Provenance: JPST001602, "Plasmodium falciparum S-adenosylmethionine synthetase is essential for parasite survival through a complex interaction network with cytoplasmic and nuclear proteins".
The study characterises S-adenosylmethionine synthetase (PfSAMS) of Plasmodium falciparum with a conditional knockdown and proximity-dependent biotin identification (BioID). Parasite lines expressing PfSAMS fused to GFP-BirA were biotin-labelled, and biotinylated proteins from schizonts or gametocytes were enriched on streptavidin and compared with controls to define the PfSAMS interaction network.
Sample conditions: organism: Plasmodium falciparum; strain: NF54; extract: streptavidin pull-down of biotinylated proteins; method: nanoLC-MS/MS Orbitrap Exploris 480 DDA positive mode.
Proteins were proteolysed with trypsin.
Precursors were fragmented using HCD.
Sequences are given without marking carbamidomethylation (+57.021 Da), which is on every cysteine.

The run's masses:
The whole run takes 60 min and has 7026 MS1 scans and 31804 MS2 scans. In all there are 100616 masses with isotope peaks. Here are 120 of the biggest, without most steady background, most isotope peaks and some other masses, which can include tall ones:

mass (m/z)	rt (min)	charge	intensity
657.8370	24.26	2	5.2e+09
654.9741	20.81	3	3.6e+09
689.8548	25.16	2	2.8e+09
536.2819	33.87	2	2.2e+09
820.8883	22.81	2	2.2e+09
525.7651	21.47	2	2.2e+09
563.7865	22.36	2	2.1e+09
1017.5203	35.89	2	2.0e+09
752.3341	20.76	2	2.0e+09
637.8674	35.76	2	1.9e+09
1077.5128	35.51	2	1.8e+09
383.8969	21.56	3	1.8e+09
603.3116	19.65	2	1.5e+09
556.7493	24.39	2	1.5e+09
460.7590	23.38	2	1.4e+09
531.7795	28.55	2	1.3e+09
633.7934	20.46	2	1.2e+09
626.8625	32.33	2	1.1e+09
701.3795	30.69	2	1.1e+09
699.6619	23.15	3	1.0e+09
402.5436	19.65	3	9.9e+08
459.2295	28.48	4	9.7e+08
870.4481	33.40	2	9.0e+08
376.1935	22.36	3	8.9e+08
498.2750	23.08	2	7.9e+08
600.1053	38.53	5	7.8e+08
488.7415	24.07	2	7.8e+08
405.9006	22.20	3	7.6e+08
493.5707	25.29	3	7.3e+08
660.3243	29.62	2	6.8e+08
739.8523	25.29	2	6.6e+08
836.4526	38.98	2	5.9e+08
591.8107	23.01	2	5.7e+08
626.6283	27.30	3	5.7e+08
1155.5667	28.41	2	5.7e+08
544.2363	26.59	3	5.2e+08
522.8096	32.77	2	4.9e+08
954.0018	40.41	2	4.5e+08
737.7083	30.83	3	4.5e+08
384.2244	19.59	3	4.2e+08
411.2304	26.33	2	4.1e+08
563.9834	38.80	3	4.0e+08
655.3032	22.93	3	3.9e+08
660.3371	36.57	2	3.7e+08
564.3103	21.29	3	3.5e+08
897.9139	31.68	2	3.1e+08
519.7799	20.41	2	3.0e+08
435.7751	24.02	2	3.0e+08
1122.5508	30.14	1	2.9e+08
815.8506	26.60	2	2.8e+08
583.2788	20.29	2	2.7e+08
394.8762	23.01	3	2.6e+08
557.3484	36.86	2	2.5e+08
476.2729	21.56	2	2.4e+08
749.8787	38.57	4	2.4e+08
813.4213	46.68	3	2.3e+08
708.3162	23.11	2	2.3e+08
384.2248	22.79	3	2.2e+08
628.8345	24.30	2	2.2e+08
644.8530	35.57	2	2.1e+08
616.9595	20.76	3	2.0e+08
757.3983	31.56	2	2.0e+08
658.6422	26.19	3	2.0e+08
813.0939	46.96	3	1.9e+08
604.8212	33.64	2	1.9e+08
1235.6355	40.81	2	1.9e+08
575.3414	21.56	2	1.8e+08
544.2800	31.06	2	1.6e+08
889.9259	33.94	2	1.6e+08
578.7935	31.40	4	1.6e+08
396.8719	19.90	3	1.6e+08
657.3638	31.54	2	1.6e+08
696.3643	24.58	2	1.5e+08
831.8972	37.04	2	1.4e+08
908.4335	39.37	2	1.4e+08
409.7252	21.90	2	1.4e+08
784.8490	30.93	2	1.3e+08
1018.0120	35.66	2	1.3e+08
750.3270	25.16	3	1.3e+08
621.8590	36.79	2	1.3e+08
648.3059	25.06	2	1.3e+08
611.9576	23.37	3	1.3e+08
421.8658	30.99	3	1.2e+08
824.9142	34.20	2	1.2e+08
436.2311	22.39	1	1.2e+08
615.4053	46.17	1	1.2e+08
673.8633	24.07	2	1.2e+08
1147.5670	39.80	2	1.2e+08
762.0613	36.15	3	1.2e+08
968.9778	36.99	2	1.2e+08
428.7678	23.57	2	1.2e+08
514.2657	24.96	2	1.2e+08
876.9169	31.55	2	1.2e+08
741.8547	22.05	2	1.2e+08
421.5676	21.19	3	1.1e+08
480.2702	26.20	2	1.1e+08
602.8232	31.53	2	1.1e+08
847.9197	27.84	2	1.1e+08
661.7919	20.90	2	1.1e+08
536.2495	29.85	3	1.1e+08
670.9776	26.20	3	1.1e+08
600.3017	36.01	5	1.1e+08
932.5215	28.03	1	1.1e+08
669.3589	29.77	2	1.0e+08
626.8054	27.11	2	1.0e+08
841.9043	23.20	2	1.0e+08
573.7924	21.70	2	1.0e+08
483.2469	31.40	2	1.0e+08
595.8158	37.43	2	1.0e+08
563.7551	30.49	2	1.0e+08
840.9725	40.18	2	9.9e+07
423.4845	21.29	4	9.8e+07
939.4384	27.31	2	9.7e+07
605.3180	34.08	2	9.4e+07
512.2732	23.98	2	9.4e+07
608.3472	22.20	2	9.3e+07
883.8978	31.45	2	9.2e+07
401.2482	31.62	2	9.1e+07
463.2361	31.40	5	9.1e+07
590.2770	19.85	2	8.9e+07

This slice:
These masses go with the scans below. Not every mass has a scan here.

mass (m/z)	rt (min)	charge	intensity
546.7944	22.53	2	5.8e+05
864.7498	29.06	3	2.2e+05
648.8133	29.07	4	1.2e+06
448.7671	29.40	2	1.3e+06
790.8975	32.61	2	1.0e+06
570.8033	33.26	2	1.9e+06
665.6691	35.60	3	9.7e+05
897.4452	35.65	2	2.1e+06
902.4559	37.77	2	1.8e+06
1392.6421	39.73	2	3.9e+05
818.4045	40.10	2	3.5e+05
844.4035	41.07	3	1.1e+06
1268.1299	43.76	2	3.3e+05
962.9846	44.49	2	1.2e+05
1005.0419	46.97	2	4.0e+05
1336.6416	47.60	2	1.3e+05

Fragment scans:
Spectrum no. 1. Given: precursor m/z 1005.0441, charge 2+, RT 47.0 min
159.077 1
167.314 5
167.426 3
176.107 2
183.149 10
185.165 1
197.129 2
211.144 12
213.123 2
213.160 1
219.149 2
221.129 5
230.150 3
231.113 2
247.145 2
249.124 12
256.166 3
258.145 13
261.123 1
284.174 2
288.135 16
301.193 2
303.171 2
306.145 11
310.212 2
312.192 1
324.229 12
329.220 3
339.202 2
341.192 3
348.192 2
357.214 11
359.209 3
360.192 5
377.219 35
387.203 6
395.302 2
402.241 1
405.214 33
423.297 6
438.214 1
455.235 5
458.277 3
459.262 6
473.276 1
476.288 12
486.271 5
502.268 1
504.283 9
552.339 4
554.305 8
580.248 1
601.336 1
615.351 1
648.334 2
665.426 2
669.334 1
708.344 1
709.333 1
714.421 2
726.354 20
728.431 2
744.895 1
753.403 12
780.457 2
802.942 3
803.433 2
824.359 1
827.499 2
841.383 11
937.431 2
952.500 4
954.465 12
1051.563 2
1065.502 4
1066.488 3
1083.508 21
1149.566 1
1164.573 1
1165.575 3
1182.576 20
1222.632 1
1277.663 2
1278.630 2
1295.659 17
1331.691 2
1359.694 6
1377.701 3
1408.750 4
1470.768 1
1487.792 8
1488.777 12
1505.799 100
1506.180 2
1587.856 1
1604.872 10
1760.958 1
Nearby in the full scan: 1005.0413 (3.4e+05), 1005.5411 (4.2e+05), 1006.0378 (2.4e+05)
Peaks accounted for:
284.174  y2 +HK
341.192  y3 +G
455.235  y4 +N
554.305  y5 +V
669.334  y6 +D
726.354  y7 +G
841.383  y8 +D
954.465  y9 +L
1083.508  y10 +E
1182.576  y11 +V
1295.659  y12 +L
648.334  y12++
1408.750  y13 +I
1505.799  y14 +P
753.403  y14++
1604.872  y15 +V
802.942  y15++
1760.958  y17 +GV
249.124  b2 +FT
306.145  b3 +G
405.214  b4 +V
504.283  b5 +V
601.336  b6 +P
714.421  b7 +I
827.499  b8 +L
438.214  y4-NH3
708.344  y7-H2O
709.333  y7-NH3
824.359  y8-NH3
937.431  y9-NH3
1065.502  y10-H2O
1066.488  y10-NH3
1164.573  y11-H2O
1278.630  y12-NH3
1487.792  y14-H2O
1488.777  y14-NH3
744.895  y14-NH3++
231.113  b2-H2O
288.135  b3-H2O
387.203  b4-H2O
486.271  b5-H2O
221.129  a2
377.219  a4
476.288  a5
159.077  int(TG)
183.149  int(PI-CO)
185.165  int(LV-CO)
197.129  int(VP)
211.144  int(PI)
213.160  int(LV)
256.166  int(GVV)
258.145  int(TGV)
310.212  int(VPI)
324.229  int(PIL)
357.214  int(TGVV)
423.297  int(VPIL)
552.339  int(PILVE)
665.426  int(PILVEL)
Proposed peptide: FTGVVPILVELDGDVNGHK [0.99]

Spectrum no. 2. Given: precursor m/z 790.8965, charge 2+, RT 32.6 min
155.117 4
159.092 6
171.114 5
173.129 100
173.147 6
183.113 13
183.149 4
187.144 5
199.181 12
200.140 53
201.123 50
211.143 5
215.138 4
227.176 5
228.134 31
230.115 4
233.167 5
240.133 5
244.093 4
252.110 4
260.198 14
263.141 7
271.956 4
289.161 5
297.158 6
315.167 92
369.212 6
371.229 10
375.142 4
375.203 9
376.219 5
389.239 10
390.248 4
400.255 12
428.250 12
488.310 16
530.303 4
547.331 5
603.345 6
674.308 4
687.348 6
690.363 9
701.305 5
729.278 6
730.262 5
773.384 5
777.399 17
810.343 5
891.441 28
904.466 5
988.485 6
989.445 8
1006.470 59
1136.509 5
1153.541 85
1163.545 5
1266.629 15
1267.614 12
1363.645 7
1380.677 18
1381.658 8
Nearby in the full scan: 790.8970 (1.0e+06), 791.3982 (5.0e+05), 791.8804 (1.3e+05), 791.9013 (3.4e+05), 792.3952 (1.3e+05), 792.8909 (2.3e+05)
Peaks accounted for:
260.198  y2 +IK
389.239  y3 +E
488.310  y4 +V
603.345  y5 +D
690.363  y6 +S
777.399  y7 +S
891.441  y8 +N
1006.470  y9 +D
1153.541  y10 +F
1266.629  y11 +L
1380.677  y12 +N
201.123  b2 +SI
315.167  b3 +N
428.250  b4 +L
371.229  y3-H2O
989.445  y9-NH3
1136.509  y10-NH3
1363.645  y12-NH3
183.113  b2-H2O
297.158  b3-H2O
173.129  a2
400.255  a4
200.140  int(IN-CO)
228.134  int(IN)
375.203  int(NLF)
Proposed peptide: SINLFDNSSDVEIK [0.99]

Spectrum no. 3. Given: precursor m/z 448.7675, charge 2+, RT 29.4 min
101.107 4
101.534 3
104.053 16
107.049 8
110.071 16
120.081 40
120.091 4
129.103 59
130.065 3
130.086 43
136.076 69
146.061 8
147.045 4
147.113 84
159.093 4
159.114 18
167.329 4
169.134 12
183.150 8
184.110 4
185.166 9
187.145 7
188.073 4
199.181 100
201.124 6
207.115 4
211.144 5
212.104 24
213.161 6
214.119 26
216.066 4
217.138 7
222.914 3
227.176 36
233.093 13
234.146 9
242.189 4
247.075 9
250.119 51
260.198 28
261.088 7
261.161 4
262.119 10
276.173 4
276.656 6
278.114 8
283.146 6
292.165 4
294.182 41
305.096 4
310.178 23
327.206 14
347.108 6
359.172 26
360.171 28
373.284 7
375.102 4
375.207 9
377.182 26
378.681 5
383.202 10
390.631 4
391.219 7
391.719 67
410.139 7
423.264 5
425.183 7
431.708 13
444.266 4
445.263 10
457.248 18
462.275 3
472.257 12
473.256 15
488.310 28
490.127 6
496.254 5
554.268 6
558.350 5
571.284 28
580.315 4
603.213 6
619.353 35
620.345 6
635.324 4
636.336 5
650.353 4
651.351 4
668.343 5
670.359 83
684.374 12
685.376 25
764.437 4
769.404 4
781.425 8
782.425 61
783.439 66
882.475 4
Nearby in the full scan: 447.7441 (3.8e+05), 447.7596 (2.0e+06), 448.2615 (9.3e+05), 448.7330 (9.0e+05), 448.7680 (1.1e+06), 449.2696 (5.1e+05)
Peaks accounted for:
147.113  y1 +K
294.182  y2 +F
457.248  y3 +Y
571.284  y4 +N
670.359  y5 +V
783.439  y6 +L
227.176  b2 +IL
129.103  y1-H2O
130.086  y1-NH3
276.173  y2-H2O
554.268  y4-NH3
423.264  b4-NH3
199.181  a2
327.206  int(LVN)
377.182  int(VNY)
425.183  int(NYF)
101.107  imm K
120.081  imm F
136.076  imm Y
Proposed peptide: ILVNYFK [0.95]

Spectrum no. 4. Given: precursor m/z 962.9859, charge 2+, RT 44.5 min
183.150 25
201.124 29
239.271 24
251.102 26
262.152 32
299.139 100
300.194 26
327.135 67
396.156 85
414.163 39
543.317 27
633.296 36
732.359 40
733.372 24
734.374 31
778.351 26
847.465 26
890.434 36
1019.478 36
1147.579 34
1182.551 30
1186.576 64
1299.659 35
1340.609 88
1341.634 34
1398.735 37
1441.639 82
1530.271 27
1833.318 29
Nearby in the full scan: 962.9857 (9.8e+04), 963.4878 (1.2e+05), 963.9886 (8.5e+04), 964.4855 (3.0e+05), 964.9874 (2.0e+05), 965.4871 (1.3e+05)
Peaks accounted for:
1186.576  y9
1299.659  y10 +L
1398.735  y11 +V
327.135  b2 +YY
414.163  b3 +S
778.351  y6-NH3
396.156  b3-H2O
299.139  a2
300.194  int(SIV)
Proposed peptide: YYSIVLDYLEENIYK [0.90]

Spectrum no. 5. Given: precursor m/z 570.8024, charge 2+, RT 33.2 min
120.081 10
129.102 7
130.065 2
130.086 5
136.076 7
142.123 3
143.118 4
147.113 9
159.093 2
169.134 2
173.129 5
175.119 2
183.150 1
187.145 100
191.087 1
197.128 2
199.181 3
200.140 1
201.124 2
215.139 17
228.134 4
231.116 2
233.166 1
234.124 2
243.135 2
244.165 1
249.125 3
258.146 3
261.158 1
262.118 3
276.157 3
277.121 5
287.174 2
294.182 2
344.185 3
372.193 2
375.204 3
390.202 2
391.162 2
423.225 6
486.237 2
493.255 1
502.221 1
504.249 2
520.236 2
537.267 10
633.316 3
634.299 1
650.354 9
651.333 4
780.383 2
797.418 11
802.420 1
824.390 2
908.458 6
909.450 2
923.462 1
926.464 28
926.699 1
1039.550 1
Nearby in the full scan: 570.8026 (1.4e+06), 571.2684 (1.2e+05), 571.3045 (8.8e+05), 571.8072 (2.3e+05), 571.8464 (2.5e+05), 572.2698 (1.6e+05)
Peaks accounted for:
147.113  y1 +K
276.157  y2 +E
423.225  y3 +F
537.267  y4 +N
650.354  y5 +I
797.418  y6 +F
926.464  y7 +E
1039.550  y8 +I
215.139  b2 +TI
344.185  b3 +E
129.102  y1-H2O
130.086  y1-NH3
258.146  y2-H2O
520.236  y4-NH3
908.458  y7-H2O
197.128  b2-H2O
187.145  a2
200.140  int(IN-CO)
228.134  int(IN)
233.166  int(FI-CO)
234.124  int(NF-CO)
243.135  int(IE)
249.125  int(EF-CO)
261.158  int(FI)
262.118  int(NF)
277.121  int(EF)
372.193  int(IEF-H2O)
375.204  int(FIN)
390.202  int(IEF)
391.162  int(NFE)
504.249  int(EFIN)
120.081  imm F
Proposed peptide: TIEFINFEK [0.99]

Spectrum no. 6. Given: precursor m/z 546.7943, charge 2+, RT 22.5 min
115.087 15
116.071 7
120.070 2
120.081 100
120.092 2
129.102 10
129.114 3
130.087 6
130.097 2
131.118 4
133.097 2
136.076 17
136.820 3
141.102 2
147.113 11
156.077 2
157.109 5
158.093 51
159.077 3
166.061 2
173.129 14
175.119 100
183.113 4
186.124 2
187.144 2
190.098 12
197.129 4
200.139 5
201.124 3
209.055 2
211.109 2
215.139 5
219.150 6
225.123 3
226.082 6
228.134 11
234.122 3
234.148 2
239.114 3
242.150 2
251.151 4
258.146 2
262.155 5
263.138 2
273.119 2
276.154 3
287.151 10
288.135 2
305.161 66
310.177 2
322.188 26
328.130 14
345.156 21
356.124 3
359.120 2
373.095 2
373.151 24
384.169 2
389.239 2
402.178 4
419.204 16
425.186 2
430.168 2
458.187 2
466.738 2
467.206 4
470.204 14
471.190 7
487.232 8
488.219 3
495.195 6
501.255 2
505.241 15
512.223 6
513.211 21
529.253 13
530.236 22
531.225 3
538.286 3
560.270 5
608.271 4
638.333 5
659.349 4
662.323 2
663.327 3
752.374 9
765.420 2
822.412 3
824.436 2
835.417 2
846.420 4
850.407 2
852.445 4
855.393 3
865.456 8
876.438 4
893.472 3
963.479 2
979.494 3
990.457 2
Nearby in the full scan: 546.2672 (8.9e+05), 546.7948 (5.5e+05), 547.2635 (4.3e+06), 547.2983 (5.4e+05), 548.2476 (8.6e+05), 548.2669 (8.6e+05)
Peaks accounted for:
175.119  y1 +R
638.333  y5
752.374  y6 +N
865.456  y7 +I
979.494  y8 +N
228.134  b2 +LN
157.109  y1-H2O
158.093  y1-NH3
211.109  b2-NH3
200.139  a2
538.286  p-NH3++
129.114  imm R
136.076  imm Y
Proposed peptide: LNINNSYVR [0.75] or LNINACLFK [0.25]
Different peptides fit this precursor.

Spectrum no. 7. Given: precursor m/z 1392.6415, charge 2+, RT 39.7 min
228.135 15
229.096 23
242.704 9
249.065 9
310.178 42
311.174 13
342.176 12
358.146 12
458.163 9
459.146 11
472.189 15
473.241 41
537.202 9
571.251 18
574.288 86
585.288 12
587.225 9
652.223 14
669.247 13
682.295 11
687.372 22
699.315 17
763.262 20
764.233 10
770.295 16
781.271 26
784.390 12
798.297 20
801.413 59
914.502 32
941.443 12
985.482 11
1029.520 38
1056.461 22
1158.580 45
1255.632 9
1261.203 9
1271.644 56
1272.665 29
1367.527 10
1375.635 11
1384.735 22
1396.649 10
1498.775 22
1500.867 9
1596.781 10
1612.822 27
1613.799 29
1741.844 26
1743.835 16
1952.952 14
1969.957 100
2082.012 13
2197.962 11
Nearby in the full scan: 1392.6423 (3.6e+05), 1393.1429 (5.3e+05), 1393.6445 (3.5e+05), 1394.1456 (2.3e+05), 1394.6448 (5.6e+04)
Peaks accounted for:
310.178  y2 +YK
473.241  y3 +Y
574.288  y4 +T
687.372  y5 +I
801.413  y6 +N
914.502  y7 +I
1029.520  y8 +D
1158.580  y9 +E
1271.644  y10 +L
1384.735  y11 +L
1498.775  y12 +N
1612.822  y13 +N
1741.844  y14 +E
1969.957  y16 +PM
985.482  y16++
228.135  b2 +LN
342.176  b3 +N
571.251  b5 +ND
784.390  y6-NH3
1952.952  y16-NH3
669.247  b6-NH3
798.297  b7-NH3
358.146  int(EPM)
458.163  int(NNND)
459.146  int(NNDD)
472.189  int(PMEN)
699.315  int(PMENNL)
Proposed peptide: LNNNDDEPMENNLLEDINITYYK [0.99]

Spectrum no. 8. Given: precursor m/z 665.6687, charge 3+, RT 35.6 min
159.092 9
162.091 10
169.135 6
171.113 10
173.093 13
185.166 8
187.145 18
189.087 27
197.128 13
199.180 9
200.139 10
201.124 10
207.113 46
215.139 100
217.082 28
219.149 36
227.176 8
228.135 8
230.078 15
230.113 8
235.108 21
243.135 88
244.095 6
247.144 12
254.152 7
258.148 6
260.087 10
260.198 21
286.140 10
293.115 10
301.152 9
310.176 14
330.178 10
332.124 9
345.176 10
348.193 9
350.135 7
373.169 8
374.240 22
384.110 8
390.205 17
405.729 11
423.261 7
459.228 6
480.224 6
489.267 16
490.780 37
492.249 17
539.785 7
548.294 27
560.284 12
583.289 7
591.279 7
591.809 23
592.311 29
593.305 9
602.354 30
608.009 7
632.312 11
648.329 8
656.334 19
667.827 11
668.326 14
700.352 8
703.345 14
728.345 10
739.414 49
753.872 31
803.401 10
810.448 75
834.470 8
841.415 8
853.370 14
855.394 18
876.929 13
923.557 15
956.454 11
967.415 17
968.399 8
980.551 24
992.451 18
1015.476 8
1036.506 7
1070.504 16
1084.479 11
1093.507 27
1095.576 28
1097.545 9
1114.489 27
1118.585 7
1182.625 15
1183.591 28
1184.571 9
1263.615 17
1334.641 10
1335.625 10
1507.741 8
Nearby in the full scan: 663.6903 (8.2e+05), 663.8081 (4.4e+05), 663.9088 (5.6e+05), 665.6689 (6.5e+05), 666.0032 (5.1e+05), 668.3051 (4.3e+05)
Peaks accounted for:
310.176  y2 +YK
423.261  y3 +L
855.394  y7
992.451  y8 +H
1093.507  y9 +T
1263.615  y11 +GI
632.312  y11++
1334.641  y12 +A
667.827  y12++
703.345  y13++ +A
753.872  y14++ +T
803.401  y15++ +V
876.929  y16++ +F
243.135  b2 +LE
390.205  b3 +F
489.267  b4 +V
215.139  a2
301.152  int(TAAG)
348.193  int(FVT)
668.326  y12++ isotope
Proposed peptide: LEFVTAAGITHGMDELYK [0.99]

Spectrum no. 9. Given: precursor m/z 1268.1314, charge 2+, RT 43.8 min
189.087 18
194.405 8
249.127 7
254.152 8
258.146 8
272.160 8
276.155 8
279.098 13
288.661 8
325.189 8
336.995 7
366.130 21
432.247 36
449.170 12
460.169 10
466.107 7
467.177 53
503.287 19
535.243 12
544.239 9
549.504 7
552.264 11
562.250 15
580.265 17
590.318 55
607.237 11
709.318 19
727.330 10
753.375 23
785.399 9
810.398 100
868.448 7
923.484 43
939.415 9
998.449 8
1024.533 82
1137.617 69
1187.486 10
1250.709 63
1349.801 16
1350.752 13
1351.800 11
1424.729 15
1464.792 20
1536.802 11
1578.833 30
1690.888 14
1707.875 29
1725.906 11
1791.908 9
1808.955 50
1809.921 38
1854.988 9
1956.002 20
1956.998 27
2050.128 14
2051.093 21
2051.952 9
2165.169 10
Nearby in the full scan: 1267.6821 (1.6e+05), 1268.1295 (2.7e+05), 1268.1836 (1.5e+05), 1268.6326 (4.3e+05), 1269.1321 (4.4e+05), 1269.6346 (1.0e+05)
Peaks accounted for:
276.155  y2 +EK
432.247  y4 +GV
503.287  y5 +A
590.318  y6 +S
753.375  y7 +Y
810.398  y8 +G
923.484  y9 +L
1024.533  y10 +T
1137.617  y11 +L
1250.709  y12 +I
1464.792  y14 +DV
1578.833  y15 +N
1707.875  y16 +E
1808.955  y17 +T
1956.002  y18 +F
189.087  b2 +TS
467.177  b4 +YD
580.265  b5 +L
727.330  b6 +F
258.146  y2-H2O
1791.908  y17-NH3
2051.093  y19-H2O
449.170  b4-H2O
562.250  b5-H2O
709.318  b6-H2O
939.415  b8-H2O
552.264  a5
254.152  int(TLG-H2O)
272.160  int(TLG)
279.098  int(YD)
366.130  int(SYD)
460.169  int(TEND)
1956.998  y18 isotope
Proposed peptide: TSYDLFTENDVILTLGYSAGVEK [0.99]

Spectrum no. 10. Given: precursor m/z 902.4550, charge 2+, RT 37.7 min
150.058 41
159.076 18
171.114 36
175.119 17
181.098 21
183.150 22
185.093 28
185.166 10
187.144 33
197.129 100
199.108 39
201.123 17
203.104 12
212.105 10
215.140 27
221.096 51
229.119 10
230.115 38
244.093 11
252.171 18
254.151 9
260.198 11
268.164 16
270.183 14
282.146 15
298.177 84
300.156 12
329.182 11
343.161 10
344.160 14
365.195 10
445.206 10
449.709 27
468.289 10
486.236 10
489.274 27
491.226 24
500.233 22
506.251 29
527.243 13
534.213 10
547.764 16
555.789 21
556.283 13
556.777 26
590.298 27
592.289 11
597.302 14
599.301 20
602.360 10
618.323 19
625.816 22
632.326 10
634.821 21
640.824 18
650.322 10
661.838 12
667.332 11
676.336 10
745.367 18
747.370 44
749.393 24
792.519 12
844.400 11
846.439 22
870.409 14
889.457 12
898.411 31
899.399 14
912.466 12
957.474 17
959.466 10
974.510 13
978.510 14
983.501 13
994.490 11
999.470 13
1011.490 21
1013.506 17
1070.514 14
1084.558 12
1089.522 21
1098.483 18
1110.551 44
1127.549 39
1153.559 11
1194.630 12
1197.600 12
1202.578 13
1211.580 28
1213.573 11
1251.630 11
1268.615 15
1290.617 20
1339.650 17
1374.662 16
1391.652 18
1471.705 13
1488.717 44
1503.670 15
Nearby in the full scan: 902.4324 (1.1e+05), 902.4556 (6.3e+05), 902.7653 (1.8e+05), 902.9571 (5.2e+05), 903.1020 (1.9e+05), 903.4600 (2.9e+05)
Peaks accounted for:
150.058  y1 +M
221.096  y2 +A
1070.514  y10
1127.549  y11 +G
1290.617  y12 +Y
1391.652  y13 +T
1488.717  y14 +P
215.140  b2 +LT
1213.573  b11
1374.662  y13-NH3
1471.705  y14-NH3
197.129  b2-H2O
298.177  b3-H2O
187.144  a2
212.105  int(SAA-H2O)
230.115  int(SAA)
282.146  int(TTP-H2O)
300.156  int(TTP)
329.182  int(VSAA)
343.161  int(DLN)
365.195  int(LNH)
Proposed peptide: LTTPTYGDLNHLVSAAM [0.99]

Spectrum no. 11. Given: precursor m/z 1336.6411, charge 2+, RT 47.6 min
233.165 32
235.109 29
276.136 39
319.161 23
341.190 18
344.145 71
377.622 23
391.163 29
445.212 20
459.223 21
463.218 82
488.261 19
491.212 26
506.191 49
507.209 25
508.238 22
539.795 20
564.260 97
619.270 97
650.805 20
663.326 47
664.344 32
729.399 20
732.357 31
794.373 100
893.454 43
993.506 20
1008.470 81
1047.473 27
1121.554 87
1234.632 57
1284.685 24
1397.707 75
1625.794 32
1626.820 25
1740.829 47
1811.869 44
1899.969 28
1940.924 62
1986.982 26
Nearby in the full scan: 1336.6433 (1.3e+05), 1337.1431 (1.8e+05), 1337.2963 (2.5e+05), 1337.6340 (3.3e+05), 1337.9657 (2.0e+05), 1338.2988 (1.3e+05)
Peaks accounted for:
319.161  y3 +DGK
463.218  y5 +SG
564.260  y6 +T
663.326  y7 +V
794.373  y8 +M
893.454  y9 +V
1008.470  y10 +D
1121.554  y11 +I
1234.632  y12 +I
1397.707  y13 +Y
1625.794  y15 +DI
1740.829  y16 +D
1811.869  y17 +A
1940.924  y18 +E
344.145  b3 +IDD
491.212  b4 +F
619.270  b5 +Q
732.357  b6 +I
1047.473  b9 +EAD
445.212  y5-H2O
276.136  int(FQ)
391.163  int(DFQ)
506.191  int(DDFQ)
507.209  int(DDIY)
Proposed peptide: IDDFQIEADDIYIIDVMVTSGDGK [0.99]

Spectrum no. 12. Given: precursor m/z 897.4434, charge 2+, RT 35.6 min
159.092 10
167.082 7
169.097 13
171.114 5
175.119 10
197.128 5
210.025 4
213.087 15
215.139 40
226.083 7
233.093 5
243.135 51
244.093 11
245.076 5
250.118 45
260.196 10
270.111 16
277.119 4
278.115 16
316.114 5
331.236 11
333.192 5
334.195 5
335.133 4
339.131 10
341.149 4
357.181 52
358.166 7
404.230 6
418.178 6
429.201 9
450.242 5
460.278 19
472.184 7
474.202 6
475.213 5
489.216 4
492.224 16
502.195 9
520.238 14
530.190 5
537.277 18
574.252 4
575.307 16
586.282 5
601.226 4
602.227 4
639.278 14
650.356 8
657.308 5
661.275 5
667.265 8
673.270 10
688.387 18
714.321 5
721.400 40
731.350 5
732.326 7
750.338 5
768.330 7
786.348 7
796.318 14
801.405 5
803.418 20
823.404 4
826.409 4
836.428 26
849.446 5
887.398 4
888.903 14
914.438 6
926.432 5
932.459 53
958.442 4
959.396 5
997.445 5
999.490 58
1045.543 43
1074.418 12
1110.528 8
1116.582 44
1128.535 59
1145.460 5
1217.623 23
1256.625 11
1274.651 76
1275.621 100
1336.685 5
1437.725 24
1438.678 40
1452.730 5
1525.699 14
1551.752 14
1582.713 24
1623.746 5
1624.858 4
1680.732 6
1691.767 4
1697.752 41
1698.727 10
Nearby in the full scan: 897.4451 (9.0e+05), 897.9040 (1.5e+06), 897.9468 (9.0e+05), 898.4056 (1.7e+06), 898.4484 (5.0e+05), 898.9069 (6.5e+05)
Peaks accounted for:
260.196  y2 +IK
331.236  y3 +A
460.278  y4 +E
575.307  y5 +D
688.387  y6 +I
803.418  y7 +D
932.459  y8 +E
1045.543  y9 +I
1116.582  y10 +A
1217.623  y11 +T
1274.651  y12 +G
1437.725  y13 +Y
1551.752  y14 +N
243.135  b2 +LE
357.181  b3 +N
520.238  b4 +Y
914.438  y8-H2O
1256.625  y12-H2O
661.275  b6-NH3
731.350  b7-H2O
732.326  b7-NH3
215.139  a2
316.114  int(DEA)
429.201  int(AIED)
Proposed peptide: LENYGTAIEDIDEAIK [0.99]

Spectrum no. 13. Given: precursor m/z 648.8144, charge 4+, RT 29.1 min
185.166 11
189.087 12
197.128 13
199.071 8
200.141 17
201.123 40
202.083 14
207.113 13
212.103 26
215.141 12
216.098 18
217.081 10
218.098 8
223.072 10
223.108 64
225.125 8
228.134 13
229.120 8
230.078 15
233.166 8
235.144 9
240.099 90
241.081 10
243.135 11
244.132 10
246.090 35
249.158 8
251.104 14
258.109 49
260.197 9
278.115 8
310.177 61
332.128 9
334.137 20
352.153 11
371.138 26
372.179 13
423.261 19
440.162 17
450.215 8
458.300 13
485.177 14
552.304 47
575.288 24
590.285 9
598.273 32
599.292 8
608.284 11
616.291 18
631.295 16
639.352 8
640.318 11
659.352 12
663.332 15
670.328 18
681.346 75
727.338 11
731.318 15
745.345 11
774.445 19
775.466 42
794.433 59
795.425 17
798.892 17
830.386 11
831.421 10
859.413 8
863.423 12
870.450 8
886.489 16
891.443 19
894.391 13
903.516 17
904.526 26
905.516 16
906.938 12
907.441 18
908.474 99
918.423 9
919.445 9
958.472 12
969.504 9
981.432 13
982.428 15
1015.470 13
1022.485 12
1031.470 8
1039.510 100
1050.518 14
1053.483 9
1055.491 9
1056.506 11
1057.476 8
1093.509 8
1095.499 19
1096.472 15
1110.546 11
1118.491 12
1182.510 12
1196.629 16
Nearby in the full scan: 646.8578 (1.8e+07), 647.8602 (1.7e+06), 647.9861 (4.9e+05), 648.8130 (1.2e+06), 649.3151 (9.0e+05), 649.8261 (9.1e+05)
Peaks accounted for:
450.215  y4
608.284  y6 +GT
745.345  y7 +H
958.472  y9 +VN
1095.499  y10 +H
670.328  y12++ +ML
798.892  y15++ +GSI
863.423  y16++ +E
906.938  y17++ +S
251.104  b2 +SY
352.153  b3 +T
1053.483  b10
590.285  y6-H2O
727.338  y7-H2O
334.137  b3-H2O
223.108  a2
907.441  y17++ isotope
Proposed peptide: SYTVLDTSEGSIMLHVNHGTSSEK [0.90]

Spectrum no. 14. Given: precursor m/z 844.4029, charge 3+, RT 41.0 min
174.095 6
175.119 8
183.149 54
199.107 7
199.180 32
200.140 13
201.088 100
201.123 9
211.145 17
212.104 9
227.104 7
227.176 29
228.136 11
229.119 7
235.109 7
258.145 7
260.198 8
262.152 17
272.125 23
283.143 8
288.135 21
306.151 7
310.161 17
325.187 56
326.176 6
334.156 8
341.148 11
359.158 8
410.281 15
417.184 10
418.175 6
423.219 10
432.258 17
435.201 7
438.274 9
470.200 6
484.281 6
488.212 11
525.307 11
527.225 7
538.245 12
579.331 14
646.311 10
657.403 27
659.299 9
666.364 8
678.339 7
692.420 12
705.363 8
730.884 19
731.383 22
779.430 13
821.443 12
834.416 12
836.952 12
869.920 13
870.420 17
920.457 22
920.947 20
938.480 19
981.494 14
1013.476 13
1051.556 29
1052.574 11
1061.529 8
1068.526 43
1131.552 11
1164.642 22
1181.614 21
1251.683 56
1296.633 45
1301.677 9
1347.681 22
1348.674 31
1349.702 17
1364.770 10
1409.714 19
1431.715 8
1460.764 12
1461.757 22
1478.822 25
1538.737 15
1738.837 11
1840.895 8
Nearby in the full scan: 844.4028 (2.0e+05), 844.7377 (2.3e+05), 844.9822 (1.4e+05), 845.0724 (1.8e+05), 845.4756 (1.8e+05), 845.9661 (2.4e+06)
Peaks accounted for:
423.219  y3 +FEK
538.245  y4 +D
779.430  y6 +LK
981.494  y8 +SD
1068.526  y9 +S
1181.614  y10 +L
1296.633  y11 +D
1409.714  y12 +I
705.363  y12++
1538.737  y13 +E
834.416  y14++ +E
1738.837  y15 +A
869.920  y15++
920.457  y16++ +T
1013.476  y17++ +W
201.088  b2 +AE
272.125  b3 +A
359.158  b4 +S
258.145  y2-H2O
341.148  b4-H2O
488.212  b5-H2O
435.201  int(FWT)
870.420  y15++ isotope
Proposed peptide: AEASFWTAEEIDLSSDLKDFEK [0.99]

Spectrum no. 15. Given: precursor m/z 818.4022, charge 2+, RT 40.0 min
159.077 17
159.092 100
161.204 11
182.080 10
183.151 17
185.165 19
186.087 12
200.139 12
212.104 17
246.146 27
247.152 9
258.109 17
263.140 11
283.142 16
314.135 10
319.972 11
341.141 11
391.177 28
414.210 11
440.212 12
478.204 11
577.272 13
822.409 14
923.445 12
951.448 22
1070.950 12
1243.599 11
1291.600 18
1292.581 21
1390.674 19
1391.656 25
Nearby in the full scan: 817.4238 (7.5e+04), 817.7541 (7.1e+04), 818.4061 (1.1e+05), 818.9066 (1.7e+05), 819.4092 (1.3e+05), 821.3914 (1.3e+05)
Peaks accounted for:
246.146  y2 +IN
822.409  y7
391.177  b3 +FGW
951.448  b7
1291.600  b10 +PNE
1390.674  b11 +V
212.104  int(PN)
440.212  int(PNEV)
478.204  int(HPNE)
159.092  imm W
Proposed peptide: FGWFYIHPNEVIN [0.80]

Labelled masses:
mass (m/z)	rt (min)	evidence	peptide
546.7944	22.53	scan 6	LNINNSYVR (uncertain)
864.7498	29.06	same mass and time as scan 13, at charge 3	SYTVLDTSEGSIMLHVNHGTSSEK
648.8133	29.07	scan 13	SYTVLDTSEGSIMLHVNHGTSSEK
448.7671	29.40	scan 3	ILVNYFK
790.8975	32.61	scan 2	SINLFDNSSDVEIK
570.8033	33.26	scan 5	TIEFINFEK
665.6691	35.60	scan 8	LEFVTAAGITHGMDELYK
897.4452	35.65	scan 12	LENYGTAIEDIDEAIK
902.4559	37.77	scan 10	LTTPTYGDLNHLVSAAM
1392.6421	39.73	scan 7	LNNNDDEPMENNLLEDINITYYK
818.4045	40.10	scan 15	FGWFYIHPNEVIN (uncertain)
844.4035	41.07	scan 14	AEASFWTAEEIDLSSDLKDFEK
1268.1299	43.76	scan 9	TSYDLFTENDVILTLGYSAGVEK
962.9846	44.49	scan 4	YYSIVLDYLEENIYK
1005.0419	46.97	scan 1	FTGVVPILVELDGDVNGHK
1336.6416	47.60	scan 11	IDDFQIEADDIYIIDVMVTSGDGK